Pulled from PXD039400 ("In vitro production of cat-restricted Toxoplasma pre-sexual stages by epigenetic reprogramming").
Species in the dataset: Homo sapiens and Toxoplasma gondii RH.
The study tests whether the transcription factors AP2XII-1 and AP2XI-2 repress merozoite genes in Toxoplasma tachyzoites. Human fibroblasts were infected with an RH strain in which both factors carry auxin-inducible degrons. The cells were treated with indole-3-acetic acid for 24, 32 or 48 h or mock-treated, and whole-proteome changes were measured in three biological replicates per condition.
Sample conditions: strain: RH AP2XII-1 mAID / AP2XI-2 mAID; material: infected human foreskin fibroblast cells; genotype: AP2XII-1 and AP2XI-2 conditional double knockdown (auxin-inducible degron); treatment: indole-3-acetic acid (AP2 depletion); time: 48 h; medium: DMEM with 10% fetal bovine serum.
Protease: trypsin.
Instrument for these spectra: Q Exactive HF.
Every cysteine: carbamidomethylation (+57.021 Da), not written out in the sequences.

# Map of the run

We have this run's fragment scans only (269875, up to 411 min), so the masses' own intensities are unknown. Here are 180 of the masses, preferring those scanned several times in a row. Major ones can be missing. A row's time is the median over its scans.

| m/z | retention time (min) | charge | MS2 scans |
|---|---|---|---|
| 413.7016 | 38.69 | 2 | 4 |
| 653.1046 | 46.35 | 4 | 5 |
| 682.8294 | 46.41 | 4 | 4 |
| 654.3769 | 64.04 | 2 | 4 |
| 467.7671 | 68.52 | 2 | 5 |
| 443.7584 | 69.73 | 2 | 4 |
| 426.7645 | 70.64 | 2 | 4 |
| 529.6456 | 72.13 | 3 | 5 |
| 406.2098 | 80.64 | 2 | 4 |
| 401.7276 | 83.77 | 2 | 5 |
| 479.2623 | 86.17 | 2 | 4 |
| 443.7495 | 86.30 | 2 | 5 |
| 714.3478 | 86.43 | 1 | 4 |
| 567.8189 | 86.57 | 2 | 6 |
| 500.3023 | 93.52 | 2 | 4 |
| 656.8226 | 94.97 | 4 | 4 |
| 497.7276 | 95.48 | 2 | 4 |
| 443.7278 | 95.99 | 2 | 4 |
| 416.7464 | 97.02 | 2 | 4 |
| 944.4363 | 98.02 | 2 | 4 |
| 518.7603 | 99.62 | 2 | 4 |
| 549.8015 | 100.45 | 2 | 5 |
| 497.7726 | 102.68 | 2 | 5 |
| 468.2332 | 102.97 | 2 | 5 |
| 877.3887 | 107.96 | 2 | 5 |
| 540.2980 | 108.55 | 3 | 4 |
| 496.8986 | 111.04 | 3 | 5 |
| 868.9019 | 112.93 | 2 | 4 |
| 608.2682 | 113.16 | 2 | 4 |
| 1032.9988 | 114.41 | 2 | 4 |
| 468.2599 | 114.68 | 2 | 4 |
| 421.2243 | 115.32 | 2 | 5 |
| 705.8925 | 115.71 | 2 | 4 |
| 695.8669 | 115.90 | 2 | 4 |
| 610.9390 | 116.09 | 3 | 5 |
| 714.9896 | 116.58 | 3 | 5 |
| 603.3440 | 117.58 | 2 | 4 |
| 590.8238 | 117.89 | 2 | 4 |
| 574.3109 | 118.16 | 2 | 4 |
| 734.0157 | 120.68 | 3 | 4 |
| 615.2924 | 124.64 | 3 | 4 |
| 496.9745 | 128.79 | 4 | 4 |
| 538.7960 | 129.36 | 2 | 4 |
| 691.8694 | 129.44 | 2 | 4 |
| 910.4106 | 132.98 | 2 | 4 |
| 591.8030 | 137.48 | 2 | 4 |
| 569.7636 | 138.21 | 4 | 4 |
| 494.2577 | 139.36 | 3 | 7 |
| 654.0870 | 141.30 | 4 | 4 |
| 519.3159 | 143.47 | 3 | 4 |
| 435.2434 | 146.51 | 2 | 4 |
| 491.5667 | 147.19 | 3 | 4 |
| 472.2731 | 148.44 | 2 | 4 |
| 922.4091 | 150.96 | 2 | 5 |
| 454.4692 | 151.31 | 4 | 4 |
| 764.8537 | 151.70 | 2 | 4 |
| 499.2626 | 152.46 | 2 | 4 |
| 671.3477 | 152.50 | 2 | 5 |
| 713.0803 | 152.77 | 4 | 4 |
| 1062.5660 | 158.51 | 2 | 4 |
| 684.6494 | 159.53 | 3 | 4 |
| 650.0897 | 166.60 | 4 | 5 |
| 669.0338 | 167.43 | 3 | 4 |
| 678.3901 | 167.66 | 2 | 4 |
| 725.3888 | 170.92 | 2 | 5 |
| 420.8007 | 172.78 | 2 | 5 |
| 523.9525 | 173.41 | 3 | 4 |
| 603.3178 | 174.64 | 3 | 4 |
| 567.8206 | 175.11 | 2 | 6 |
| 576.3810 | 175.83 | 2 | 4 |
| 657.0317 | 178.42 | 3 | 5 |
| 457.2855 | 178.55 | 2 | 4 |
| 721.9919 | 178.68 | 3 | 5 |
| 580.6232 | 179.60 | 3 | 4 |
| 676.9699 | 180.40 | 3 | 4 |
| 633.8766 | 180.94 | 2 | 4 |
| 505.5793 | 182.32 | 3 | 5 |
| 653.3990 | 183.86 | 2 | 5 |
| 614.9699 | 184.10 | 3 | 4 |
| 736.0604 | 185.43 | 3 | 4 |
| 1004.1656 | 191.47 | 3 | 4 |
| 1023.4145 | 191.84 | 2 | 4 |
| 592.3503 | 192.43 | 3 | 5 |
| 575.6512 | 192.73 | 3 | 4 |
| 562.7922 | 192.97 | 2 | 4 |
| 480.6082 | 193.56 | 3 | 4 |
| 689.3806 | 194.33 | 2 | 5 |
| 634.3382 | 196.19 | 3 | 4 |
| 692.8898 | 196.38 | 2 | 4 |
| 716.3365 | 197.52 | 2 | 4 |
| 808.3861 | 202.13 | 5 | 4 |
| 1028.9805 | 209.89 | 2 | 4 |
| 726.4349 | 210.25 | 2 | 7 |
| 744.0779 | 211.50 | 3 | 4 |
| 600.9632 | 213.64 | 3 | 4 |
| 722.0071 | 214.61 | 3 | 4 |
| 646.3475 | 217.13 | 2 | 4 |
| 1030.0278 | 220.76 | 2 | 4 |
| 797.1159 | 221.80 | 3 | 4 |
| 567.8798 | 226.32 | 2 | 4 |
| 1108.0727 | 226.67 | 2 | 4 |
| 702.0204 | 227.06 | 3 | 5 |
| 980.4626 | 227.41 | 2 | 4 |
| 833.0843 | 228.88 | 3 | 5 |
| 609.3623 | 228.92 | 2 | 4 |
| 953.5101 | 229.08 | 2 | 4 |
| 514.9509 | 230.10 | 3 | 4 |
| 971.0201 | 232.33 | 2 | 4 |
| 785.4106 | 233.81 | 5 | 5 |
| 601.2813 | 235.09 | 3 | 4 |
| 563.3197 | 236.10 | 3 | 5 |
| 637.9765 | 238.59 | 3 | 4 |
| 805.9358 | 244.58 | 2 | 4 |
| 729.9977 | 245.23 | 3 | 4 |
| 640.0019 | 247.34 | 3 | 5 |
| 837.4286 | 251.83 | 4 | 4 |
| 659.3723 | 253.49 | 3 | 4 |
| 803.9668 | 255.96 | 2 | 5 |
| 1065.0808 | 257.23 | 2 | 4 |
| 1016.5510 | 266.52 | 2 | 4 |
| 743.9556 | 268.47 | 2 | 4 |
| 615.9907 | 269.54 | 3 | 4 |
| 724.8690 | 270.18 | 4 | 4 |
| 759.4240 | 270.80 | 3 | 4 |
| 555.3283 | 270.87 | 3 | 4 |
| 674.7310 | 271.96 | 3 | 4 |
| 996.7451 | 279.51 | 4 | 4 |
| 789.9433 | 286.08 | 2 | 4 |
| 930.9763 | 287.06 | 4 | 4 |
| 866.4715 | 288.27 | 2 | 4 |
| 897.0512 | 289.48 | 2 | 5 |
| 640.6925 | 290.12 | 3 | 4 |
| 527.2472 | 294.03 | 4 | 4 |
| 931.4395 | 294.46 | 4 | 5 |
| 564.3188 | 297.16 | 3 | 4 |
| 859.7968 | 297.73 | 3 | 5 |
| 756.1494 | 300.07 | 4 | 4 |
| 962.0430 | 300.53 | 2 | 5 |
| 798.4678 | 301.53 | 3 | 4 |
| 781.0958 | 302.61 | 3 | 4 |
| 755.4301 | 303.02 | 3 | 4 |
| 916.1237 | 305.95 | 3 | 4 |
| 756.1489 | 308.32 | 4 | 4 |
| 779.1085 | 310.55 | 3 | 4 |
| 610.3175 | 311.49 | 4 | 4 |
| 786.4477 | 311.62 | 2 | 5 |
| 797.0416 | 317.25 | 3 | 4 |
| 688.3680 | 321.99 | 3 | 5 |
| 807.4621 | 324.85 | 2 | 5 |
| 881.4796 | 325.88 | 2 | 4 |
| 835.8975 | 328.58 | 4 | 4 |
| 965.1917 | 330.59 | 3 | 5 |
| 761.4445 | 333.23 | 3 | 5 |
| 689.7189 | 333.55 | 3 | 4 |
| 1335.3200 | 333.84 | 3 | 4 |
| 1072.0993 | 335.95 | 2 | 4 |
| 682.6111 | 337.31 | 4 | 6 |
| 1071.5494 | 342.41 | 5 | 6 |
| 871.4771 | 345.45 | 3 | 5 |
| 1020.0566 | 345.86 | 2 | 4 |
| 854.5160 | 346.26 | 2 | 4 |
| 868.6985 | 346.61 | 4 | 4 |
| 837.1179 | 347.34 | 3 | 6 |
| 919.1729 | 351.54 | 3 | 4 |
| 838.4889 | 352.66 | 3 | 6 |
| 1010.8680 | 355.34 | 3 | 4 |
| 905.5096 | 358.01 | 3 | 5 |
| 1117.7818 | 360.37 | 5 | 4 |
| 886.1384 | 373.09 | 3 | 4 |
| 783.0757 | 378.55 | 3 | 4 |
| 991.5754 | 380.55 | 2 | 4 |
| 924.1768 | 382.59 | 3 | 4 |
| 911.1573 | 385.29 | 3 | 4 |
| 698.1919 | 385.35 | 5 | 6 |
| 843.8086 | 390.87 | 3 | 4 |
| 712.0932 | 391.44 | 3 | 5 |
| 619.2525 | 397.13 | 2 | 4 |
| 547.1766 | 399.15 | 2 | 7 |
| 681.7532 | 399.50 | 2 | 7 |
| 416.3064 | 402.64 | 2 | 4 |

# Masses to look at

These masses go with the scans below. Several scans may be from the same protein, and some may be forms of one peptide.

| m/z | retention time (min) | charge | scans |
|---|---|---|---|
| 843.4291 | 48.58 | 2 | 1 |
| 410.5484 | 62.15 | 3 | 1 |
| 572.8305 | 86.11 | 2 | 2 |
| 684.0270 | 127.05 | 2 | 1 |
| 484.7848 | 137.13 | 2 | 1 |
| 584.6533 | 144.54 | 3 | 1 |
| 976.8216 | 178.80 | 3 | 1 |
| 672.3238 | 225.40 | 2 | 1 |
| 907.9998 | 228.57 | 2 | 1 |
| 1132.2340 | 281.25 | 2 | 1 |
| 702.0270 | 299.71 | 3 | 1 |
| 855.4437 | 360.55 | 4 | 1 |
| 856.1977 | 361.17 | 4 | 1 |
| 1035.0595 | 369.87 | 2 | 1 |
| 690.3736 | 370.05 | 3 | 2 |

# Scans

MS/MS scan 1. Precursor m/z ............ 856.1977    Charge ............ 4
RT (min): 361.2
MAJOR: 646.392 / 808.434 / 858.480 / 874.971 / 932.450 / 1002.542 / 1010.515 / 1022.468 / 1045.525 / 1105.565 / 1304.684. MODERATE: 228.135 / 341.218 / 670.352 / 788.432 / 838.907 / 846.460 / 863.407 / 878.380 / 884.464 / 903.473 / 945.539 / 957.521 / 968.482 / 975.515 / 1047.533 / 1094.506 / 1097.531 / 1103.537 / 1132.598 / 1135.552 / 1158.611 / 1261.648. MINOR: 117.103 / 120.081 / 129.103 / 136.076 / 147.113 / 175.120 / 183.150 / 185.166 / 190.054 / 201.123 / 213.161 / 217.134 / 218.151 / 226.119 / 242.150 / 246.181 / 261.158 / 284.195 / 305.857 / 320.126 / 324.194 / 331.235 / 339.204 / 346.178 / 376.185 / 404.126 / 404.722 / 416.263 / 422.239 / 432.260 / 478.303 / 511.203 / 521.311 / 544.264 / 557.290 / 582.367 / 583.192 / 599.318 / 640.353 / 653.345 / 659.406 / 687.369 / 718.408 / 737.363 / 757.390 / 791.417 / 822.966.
Proposed peptide: RVVEDAFDLLLEAASLHSEILECPASHVAAR picked at isotope +3 [fairly confident, 90%]
Labelled peaks: 175.120 [y(1)] | 416.263 [y(4)] | 640.353 [y(6)] | 808.434 [y(8)] | 404.722 [y(8)^2] | 968.482 [y(9)] | 1097.531 [y(10)] | 838.907 [y(15)^2] | 599.318 [b(5)] | 670.352 [b(6)] | 932.450 [b(8)] | 1045.525 [b(9)] | 1158.611 [b(10)] | 903.473 [b(24)^3] | 791.417 [y(8)-NH3] | 653.345 [y(12)-H2O^2] | 975.515 [b(18)-NH3^2] | 242.150 [int. VAA] | 376.185 [int. FDL] | 120.081 [immonium F]

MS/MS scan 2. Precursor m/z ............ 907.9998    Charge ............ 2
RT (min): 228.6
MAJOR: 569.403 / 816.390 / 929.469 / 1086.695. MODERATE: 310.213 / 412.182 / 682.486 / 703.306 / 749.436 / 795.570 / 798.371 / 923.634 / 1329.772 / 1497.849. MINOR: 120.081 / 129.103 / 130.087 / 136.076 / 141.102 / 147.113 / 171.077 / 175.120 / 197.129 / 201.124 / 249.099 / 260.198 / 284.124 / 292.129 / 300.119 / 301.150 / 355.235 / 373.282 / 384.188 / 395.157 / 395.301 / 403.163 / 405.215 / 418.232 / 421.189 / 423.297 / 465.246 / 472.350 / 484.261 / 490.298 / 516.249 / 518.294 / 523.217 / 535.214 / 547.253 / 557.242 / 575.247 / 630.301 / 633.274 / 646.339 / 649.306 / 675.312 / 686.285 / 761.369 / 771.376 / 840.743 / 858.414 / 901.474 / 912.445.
Proposed peptide: STEPADQYQLIPVLLK [confident, 99%]
Labelled peaks: 147.113 [y(1)] | 260.198 [y(2)] | 373.282 [y(3)] | 472.350 [y(4)] | 569.403 [y(5)] | 682.486 [y(6)] | 795.570 [y(7)] | 923.634 [y(8)] | 1086.695 [y(9)] | 1329.772 [y(11)] | 749.436 [y(13)^2] | 129.103 [y(1)-H2O] | 130.087 [y(1)-NH3] | 171.077 [b(2)-H2O] | 300.119 [b(3)-H2O] | 197.129 [int. PV] | 284.124 [int. PAD] | 292.129 [int. QY] | 310.213 [int. IPV] | 355.235 [int. QLI] | 405.215 [int. YQL] | 412.182 [int. PADQ] | 423.297 [int. LIPV] | 535.214 [int. DQYQ] | 575.247 [int. PADQY] | 703.306 [int. PADQYQ] | 136.076 [immonium Y]

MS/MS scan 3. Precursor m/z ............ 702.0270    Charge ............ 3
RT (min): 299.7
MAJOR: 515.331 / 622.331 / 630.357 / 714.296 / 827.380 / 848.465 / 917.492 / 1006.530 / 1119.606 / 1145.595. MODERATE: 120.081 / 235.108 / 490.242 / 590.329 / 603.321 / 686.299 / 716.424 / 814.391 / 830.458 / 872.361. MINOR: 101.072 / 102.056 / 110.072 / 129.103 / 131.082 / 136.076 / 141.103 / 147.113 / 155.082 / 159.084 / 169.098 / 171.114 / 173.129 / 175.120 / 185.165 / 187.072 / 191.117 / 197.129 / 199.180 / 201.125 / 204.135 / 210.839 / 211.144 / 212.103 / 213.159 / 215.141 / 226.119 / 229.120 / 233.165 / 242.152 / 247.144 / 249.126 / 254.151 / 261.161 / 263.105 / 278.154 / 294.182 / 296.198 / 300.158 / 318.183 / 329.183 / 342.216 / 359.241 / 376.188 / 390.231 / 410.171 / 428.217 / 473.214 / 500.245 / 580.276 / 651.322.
Proposed peptide: SAPATEEGEILSAFADGVLAR [confident, 99%]
Labelled peaks: 175.120 [y(1)] | 359.241 [y(3)] | 515.331 [y(5)] | 630.357 [y(6)] | 848.465 [y(8)] | 1006.530 [y(10)] | 1119.606 [y(11)] | 428.217 [b(5)] | 686.299 [b(7)] | 872.361 [b(9)] | 342.216 [y(3)-NH3] | 830.458 [y(8)-H2O] | 131.082 [a(2)] | 141.103 [int. AP-CO] | 169.098 [int. AP] | 173.129 [int. LS-CO] | 185.165 [int. VL-CO] | 187.072 [int. EG] | 201.125 [int. LS] | 213.159 [int. VL] | 300.158 [int. GEI] | 102.056 [immonium E] | 120.081 [immonium F]

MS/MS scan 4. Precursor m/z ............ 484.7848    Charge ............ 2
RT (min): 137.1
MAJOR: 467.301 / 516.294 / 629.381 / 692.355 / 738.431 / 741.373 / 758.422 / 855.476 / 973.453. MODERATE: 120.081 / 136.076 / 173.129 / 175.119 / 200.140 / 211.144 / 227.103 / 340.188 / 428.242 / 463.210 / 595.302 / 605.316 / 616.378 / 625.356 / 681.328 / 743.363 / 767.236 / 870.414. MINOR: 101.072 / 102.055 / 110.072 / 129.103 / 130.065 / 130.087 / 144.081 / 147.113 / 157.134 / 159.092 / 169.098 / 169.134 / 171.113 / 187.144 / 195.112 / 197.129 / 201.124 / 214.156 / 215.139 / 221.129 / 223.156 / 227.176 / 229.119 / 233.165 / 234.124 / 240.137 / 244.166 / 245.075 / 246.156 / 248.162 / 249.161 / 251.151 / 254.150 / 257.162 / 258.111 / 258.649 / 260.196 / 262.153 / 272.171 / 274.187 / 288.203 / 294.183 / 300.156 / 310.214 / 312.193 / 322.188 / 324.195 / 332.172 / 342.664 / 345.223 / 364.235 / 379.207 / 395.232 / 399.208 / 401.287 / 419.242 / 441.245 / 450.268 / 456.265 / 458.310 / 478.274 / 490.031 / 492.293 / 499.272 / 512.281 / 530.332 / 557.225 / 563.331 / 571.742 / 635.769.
Proposed peptide: LPELPPFR [confident, 99%]
Labelled peaks: 175.119 [y(1)] | 322.188 [y(2)] | 419.242 [y(3)] | 516.294 [y(4)] | 258.649 [y(4)^2] | 629.381 [y(5)] | 758.422 [y(6)] | 855.476 [y(7)] | 428.242 [y(7)^2] | 211.144 [b(2)] | 340.188 [b(3)] | 499.272 [y(4)-NH3] | 312.193 [a(3)] | 102.055 [immonium E] | 120.081 [immonium F]

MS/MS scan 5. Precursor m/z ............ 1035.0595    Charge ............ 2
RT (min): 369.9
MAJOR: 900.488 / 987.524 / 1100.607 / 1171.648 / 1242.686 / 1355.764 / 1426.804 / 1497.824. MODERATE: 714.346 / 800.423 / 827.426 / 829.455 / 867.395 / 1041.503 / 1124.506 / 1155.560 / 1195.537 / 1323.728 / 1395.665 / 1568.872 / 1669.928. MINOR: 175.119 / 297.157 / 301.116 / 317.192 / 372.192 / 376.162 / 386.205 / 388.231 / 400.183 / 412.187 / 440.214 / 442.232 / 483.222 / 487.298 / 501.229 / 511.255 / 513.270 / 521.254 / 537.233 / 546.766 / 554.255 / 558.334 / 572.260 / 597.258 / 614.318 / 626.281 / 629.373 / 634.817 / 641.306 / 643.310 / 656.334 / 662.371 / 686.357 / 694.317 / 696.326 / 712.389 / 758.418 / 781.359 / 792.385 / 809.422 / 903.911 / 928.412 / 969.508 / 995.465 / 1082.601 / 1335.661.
Proposed peptide: DANVTAAALAALSAAEAAVAAAR [confident, 99%]
Labelled peaks: 175.119 [y(1)] | 317.192 [y(3)] | 388.231 [y(4)] | 487.298 [y(5)] | 558.334 [y(6)] | 629.373 [y(7)] | 758.418 [y(8)] | 829.455 [y(9)] | 900.488 [y(10)] | 987.524 [y(11)] | 1100.607 [y(12)] | 1171.648 [y(13)] | 1242.686 [y(14)] | 1355.764 [y(15)] | 1426.804 [y(16)] | 1497.824 [y(17)] | 1568.872 [y(18)] | 1669.928 [y(19)] | 301.116 [b(3)] | 400.183 [b(4)] | 501.229 [b(5)] | 572.260 [b(6)] | 643.310 [b(7)] | 714.346 [b(8)] | 827.426 [b(9)] | 969.508 [b(11)] | 1082.601 [b(12)] | 483.222 [b(5)-H2O] | 554.255 [b(6)-H2O] | 626.281 [b(7)-NH3] | 696.326 [b(8)-H2O] | 809.422 [b(9)-H2O] | 386.205 [int. ANVT]

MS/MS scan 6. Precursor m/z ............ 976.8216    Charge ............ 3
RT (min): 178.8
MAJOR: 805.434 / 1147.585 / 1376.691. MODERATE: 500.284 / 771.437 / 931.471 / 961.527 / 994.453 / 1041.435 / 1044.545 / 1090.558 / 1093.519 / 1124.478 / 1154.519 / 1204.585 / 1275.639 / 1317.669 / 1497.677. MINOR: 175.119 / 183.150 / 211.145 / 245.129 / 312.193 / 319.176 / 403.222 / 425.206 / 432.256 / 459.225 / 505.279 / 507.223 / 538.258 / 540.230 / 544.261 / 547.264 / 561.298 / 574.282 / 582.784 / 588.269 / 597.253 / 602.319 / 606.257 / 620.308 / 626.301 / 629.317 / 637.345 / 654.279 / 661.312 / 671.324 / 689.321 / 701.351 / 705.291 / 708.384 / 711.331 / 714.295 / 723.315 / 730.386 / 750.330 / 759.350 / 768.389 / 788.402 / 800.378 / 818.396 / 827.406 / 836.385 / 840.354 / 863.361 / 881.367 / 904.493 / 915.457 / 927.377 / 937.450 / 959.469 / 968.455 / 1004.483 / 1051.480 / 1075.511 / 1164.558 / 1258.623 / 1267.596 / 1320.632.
Proposed peptide: LPFFDESGTVASSTLTQGEGVPAHPVER [confident, 98%]
Labelled peaks: 175.119 [y(1)] | 403.222 [y(3)] | 500.284 [y(4)] | 637.345 [y(5)] | 319.176 [y(5)^2] | 708.384 [y(6)] | 805.434 [y(7)] | 904.493 [y(8)] | 961.527 [y(9)] | 1090.558 [y(10)] | 1147.585 [y(11)] | 1275.639 [y(12)] | 1376.691 [y(13)] | 211.145 [b(2)] | 505.279 [b(4)] | 620.308 [b(5)] | 836.385 [b(7)] | 994.453 [b(9)] | 1093.519 [b(10)] | 1164.558 [b(11)] | 788.402 [y(7)-NH3] | 1258.623 [y(12)-NH3] | 629.317 [y(12)-H2O^2] | 1075.511 [b(10)-H2O] | 1320.632 [b(13)-H2O] | 183.150 [a(2)] | 245.129 [int. PF] | 507.223 [int. PFFD]

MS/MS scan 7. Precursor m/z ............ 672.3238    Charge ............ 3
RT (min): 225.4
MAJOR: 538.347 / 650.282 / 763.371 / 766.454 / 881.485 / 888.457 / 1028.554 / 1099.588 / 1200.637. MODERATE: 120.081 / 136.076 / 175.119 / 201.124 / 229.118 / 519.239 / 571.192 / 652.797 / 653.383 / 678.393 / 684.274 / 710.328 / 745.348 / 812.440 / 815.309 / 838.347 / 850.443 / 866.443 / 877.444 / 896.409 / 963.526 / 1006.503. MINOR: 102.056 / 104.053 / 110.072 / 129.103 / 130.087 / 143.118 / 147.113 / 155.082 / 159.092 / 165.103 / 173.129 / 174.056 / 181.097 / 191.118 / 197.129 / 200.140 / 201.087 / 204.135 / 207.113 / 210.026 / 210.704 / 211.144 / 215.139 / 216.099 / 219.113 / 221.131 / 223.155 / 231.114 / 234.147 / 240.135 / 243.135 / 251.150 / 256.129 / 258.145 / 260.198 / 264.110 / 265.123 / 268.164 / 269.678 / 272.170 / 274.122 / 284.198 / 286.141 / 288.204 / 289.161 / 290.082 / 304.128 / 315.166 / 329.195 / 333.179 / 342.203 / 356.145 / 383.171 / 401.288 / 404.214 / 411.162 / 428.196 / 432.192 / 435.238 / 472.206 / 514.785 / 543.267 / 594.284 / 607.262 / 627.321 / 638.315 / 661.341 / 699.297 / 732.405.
Proposed peptide: SGHECLMTAFDLDHILR [confident, 99%]
Labelled peaks: 175.119 [y(1)] | 288.204 [y(2)] | 401.288 [y(3)] | 538.347 [y(4)] | 269.678 [y(4)^2] | 653.383 [y(5)] | 766.454 [y(6)] | 881.485 [y(7)] | 1028.554 [y(8)] | 514.785 [y(8)^2] | 1099.588 [y(9)] | 1200.637 [y(10)] | 411.162 [b(4)] | 571.192 [b(5)] | 684.274 [b(6)] | 815.309 [b(7)] | 264.110 [b(3)-H2O] | 383.171 [a(4)] | 191.118 [int. AF-CO] | 201.124 [int. DL-CO] | 219.113 [int. AF] | 223.155 [int. HI-CO] | 229.118 [int. DL] | 251.150 [int. HI] | 274.122 [int. CL] | 290.082 [int. EC] | 102.056 [immonium E] | 104.053 [immonium M] | 110.072 [immonium H] | 120.081 [immonium F]

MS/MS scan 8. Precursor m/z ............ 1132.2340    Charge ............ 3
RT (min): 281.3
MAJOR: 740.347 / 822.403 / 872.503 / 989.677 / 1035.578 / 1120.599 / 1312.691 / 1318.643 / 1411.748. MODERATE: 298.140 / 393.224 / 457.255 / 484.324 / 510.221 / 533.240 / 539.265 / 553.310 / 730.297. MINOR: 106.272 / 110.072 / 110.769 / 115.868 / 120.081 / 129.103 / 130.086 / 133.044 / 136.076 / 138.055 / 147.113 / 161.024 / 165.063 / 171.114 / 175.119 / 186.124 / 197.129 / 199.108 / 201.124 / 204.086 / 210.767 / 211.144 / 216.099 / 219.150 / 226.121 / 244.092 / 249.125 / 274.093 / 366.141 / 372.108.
Proposed peptide: none found

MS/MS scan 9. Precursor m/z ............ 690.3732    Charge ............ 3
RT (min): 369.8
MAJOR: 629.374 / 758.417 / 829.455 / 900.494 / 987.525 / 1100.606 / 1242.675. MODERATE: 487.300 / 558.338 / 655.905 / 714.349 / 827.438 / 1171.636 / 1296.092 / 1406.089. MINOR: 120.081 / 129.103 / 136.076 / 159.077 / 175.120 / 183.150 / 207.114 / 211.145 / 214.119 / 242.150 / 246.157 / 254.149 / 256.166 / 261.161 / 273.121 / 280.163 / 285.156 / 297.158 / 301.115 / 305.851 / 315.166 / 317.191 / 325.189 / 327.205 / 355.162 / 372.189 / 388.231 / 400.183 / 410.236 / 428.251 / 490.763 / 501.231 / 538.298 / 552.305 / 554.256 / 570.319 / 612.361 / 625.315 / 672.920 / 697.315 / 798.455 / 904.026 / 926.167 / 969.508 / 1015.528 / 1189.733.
The same neutral mass as scan 5, at another charge and at about the same time. The peaks in common include scan 5's y(7), y(8), y(9), y(10), y(11), y(12), y(13) and y(14).
Proposed peptide: DANVTAAALAALSAAEAAVAAAR [confident, 99%]
Labelled peaks: 175.120 [y(1)] | 246.157 [y(2)] | 317.191 [y(3)] | 388.231 [y(4)] | 487.300 [y(5)] | 558.338 [y(6)] | 629.374 [y(7)] | 758.417 [y(8)] | 829.455 [y(9)] | 900.494 [y(10)] | 987.525 [y(11)] | 1100.606 [y(12)] | 1171.636 [y(13)] | 1242.675 [y(14)] | 301.115 [b(3)] | 400.183 [b(4)] | 501.231 [b(5)] | 714.349 [b(8)] | 969.508 [b(11)] | 554.256 [b(6)-H2O] | 697.315 [b(8)-NH3] | 159.077 [a(2)] | 273.121 [a(3)] | 372.189 [a(4)] | 214.119 [int. NV] | 242.150 [int. AAV] | 256.166 [int. AAL] | 285.156 [int. ANV] | 297.158 [int. NVT-H2O] | 315.166 [int. NVT] | 327.205 [int. AAAL]

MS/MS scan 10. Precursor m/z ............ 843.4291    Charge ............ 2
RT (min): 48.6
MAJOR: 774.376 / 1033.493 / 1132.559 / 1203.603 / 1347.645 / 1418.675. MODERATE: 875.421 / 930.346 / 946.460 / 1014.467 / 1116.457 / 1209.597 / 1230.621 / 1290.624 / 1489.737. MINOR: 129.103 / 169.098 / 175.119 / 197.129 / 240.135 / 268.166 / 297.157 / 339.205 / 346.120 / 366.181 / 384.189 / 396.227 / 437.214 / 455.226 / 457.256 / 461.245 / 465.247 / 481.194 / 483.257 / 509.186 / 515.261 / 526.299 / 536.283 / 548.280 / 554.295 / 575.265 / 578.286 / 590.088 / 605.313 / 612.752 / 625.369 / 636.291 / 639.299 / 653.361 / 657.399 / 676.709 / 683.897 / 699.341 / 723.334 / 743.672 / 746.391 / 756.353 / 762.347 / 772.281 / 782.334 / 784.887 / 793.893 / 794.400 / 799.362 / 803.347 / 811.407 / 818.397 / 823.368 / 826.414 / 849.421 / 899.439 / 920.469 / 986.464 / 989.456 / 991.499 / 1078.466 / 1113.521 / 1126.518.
Proposed peptide: VPAAGSAVSATPESGASAR [confident, 99%]
Labelled peaks: 175.119 [y(1)] | 461.245 [y(5)] | 548.280 [y(6)] | 774.376 [y(8)] | 875.421 [y(9)] | 946.460 [y(10)] | 1033.493 [y(11)] | 1132.559 [y(12)] | 1203.603 [y(13)] | 1290.624 [y(14)] | 1347.645 [y(15)] | 1418.675 [y(16)] | 1489.737 [y(17)] | 793.893 [y(18)^2] | 197.129 [b(2)] | 268.166 [b(3)] | 339.205 [b(4)] | 396.227 [b(5)] | 483.257 [b(6)] | 554.295 [b(7)] | 653.361 [b(8)] | 784.887 [y(18)-H2O^2] | 465.247 [b(6)-H2O] | 536.283 [b(7)-H2O] | 526.299 [a(7)] | 625.369 [a(8)] | 169.098 [int. PA] | 240.135 [int. PAA] | 297.157 [int. PAAG] | 384.189 [int. PAAGS] | 455.226 [int. PAAGSA]

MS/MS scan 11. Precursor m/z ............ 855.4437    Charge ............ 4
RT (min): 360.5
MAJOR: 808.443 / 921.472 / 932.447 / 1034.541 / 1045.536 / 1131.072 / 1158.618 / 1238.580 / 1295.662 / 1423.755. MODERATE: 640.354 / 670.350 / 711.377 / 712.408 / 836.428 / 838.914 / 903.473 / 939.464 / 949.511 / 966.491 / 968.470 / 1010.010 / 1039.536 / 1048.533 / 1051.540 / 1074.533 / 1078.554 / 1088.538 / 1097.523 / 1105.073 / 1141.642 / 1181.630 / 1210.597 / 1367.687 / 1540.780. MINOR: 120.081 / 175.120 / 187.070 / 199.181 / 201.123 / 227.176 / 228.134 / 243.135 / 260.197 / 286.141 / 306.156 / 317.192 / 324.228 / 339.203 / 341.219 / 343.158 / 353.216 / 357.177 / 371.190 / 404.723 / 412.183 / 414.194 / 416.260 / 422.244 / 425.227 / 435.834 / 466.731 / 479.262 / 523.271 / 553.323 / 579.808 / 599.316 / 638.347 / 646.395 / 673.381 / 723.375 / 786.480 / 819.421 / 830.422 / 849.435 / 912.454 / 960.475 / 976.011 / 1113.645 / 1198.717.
Proposed peptide: RVVEDAFDLLLEAASLHSEILECPASHVAAR [confident, 99%]
Labelled peaks: 175.120 [y(1)] | 317.192 [y(3)] | 416.260 [y(4)] | 553.323 [y(5)] | 640.354 [y(6)] | 711.377 [y(7)] | 808.443 [y(8)] | 404.723 [y(8)^2] | 968.470 [y(9)] | 1097.523 [y(10)] | 1210.597 [y(11)] | 838.914 [y(15)^2] | 1010.010 [y(19)^2] | 1074.533 [y(20)^2] | 1131.072 [y(21)^2] | 599.316 [b(5)] | 670.350 [b(6)] | 932.447 [b(8)] | 466.731 [b(8)^2] | 1045.536 [b(9)] | 523.271 [b(9)^2] | 1158.618 [b(10)] | 579.808 [b(10)^2] | 1048.533 [b(19)^2] | 1105.073 [b(20)^2] | 903.473 [b(24)^3] | 1039.536 [b(19)-H2O^2] | 187.070 [int. DA] | 199.181 [int. LL-CO] | 201.123 [int. SL] | 227.176 [int. LL] | 243.135 [int. LE] | 120.081 [immonium F]

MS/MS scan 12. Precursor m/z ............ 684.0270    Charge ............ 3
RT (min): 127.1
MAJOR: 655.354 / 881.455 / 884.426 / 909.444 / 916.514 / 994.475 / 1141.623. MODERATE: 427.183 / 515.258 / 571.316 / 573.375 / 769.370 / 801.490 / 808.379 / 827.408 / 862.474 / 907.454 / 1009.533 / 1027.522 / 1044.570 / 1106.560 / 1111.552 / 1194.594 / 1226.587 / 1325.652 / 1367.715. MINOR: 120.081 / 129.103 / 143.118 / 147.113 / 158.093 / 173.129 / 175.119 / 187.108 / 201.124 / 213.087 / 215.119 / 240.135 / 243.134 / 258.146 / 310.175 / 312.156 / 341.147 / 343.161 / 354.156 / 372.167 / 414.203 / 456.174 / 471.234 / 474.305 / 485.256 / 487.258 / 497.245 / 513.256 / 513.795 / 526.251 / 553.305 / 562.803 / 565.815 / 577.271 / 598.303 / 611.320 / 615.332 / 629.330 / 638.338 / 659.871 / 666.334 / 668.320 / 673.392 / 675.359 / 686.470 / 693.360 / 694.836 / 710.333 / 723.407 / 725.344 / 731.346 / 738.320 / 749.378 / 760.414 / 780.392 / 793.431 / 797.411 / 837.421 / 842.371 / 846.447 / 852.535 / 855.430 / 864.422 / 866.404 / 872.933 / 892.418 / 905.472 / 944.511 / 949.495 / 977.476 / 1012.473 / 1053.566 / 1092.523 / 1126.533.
Proposed peptide: RGEATPAPEPQDDIVSVLR [confident, 99%]
Labelled peaks: 175.119 [y(1)] | 474.305 [y(4)] | 573.375 [y(5)] | 801.490 [y(7)] | 916.514 [y(8)] | 1044.570 [y(9)] | 1141.623 [y(10)] | 571.316 [y(10)^2] | 1367.715 [y(12)] | 515.258 [b(5)] | 909.444 [b(9)] | 158.093 [y(1)-NH3] | 562.803 [y(10)-NH3^2] | 675.359 [y(12)-H2O^2] | 497.245 [b(5)-H2O] | 892.418 [b(9)-NH3] | 872.933 [b(17)-H2O^2] | 881.455 [a(9)] | 187.108 [int. VS] | 341.147 [int. PQD] | 456.174 [int. PQDD]

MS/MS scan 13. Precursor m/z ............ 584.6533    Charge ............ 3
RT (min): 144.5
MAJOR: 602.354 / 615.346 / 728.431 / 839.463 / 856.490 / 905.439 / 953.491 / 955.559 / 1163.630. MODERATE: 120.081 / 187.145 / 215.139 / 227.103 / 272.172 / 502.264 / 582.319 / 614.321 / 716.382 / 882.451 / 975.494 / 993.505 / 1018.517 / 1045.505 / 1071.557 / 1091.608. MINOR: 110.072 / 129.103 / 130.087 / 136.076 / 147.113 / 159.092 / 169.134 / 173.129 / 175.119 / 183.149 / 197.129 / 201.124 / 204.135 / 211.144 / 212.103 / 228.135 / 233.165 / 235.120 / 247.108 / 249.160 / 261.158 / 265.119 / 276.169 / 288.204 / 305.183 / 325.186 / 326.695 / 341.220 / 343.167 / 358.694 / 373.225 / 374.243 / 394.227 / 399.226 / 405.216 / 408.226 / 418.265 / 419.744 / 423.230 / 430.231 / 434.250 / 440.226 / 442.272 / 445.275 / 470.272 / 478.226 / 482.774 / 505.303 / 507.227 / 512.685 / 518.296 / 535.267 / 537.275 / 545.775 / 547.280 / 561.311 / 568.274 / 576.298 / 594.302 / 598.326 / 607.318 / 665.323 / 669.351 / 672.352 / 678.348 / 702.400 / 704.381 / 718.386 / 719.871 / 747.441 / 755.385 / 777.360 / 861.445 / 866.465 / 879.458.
Proposed peptide: no peptide assigned

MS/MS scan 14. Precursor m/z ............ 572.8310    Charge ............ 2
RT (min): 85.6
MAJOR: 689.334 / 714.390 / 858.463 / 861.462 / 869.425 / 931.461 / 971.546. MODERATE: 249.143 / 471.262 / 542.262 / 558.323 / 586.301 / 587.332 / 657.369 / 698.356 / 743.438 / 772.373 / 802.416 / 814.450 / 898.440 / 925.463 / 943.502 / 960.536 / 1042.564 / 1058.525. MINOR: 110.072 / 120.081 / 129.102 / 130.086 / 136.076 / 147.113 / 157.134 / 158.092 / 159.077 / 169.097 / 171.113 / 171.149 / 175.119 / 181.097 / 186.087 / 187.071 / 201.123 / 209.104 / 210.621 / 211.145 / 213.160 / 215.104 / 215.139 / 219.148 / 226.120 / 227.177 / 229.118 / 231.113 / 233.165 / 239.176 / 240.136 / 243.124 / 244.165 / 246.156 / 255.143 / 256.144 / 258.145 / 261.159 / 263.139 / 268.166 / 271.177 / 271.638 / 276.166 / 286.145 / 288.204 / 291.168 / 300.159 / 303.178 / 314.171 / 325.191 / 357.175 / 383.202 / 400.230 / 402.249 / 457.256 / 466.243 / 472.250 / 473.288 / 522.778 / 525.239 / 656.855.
Proposed peptide: ALVFGSVAPQR [confident, 99%]
Labelled peaks: 175.119 [y(1)] | 303.178 [y(2)] | 400.230 [y(3)] | 471.262 [y(4)] | 657.369 [y(6)] | 714.390 [y(7)] | 861.462 [y(8)] | 960.536 [y(9)] | 158.092 [y(1)-NH3] | 383.202 [y(3)-NH3] | 943.502 [y(9)-NH3] | 472.250 [y(9)-NH3^2] | 157.134 [a(2)] | 240.136 [int. SVA-H2O] | 258.145 [int. SVA] | 268.166 [int. VAP] | 120.081 [immonium F]

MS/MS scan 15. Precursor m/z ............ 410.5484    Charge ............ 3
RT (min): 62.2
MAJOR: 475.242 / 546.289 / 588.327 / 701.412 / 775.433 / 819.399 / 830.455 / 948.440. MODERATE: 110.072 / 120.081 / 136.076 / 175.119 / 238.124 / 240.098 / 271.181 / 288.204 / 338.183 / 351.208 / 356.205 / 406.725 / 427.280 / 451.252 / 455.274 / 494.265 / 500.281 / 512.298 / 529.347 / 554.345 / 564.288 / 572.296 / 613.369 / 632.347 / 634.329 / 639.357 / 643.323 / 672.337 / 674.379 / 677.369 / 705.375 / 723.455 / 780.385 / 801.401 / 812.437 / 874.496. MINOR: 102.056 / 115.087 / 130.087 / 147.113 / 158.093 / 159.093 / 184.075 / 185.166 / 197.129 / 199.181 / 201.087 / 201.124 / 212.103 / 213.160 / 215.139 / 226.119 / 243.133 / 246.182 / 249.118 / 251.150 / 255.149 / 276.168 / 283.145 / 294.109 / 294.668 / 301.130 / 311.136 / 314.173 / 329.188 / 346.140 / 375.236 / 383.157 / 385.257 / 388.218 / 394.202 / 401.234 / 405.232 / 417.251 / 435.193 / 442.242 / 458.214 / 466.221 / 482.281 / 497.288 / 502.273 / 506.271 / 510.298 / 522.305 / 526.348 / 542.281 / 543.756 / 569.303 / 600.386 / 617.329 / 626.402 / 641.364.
Proposed peptide: EQAAELLHYR [confident, 99%]
Labelled peaks: 175.119 [y(1)] | 338.183 [y(2)] | 475.242 [y(3)] | 238.124 [y(3)^2] | 588.327 [y(4)] | 294.668 [y(4)^2] | 701.412 [y(5)] | 351.208 [y(5)^2] | 830.455 [y(6)] | 451.252 [y(7)^2] | 158.093 [y(1)-NH3] | 458.214 [y(3)-NH3] | 812.437 [y(6)-H2O] | 406.725 [y(6)-H2O^2] | 442.242 [y(7)-H2O^2] | 542.281 [y(9)-NH3^2] | 240.098 [b(2)-H2O] | 311.136 [b(3)-H2O] | 383.157 [b(4)-NH3] | 102.056 [a(1)] | 314.173 [int. AEL] | 110.072 [immonium H] | 136.076 [immonium Y]

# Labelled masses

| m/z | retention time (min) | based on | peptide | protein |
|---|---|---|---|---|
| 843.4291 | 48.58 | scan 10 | VPAAGSAVSATPESGASAR | Uncharacterized protein (A0A7J6JV68) |
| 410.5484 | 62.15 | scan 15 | EQAAELLHYR | Uncharacterized protein (A0A7J6JV68) |
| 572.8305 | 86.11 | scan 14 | ALVFGSVAPQR | Uncharacterized protein (A0A7J6JV68) |
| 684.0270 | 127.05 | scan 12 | RGEATPAPEPQDDIVSVLR | Uncharacterized protein (A0A7J6JV68) |
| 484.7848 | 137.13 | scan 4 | LPELPPFR | Uncharacterized protein (A0A7J6JV68) |
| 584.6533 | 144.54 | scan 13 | unassigned | - |
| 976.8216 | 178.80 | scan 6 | LPFFDESGTVASSTLTQGEGVPAHPVER | Uncharacterized protein (A0A7J6JV68) |
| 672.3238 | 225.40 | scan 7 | SGHECLMTAFDLDHILR | Uncharacterized protein (A0A7J6JV68) |
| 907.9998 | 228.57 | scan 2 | STEPADQYQLIPVLLK | Uncharacterized protein (A0A7J6JV68) |
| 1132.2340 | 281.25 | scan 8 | unassigned | - |
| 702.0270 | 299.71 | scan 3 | SAPATEEGEILSAFADGVLAR | Uncharacterized protein (A0A7J6JV68) |
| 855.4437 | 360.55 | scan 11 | RVVEDAFDLLLEAASLHSEILECPASHVAAR | Uncharacterized protein (A0A7J6JV68) |
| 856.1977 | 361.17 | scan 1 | RVVEDAFDLLLEAASLHSEILECPASHVAAR picked at isotope +3 | Uncharacterized protein (A0A7J6JV68) |
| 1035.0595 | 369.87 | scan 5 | DANVTAAALAALSAAEAAVAAAR | Uncharacterized protein (A0A7J6JV68) |
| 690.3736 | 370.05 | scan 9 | DANVTAAALAALSAAEAAVAAAR | Uncharacterized protein (A0A7J6JV68) |

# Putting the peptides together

- Scans 1, 2, 3, 4, 5, 6, 7, 9, 10, 11, 12, 14 and 15: 11 peptides of Uncharacterized protein (TGRH88_063970, A0A7J6JV68, Toxoplasma gondii). These scans cover residues 363-385, 499-526, 631-649, 669-695, 703-719, 1013-1023, 1031-1082, 1316-1331 and 1391-1400 of its 1509 residues.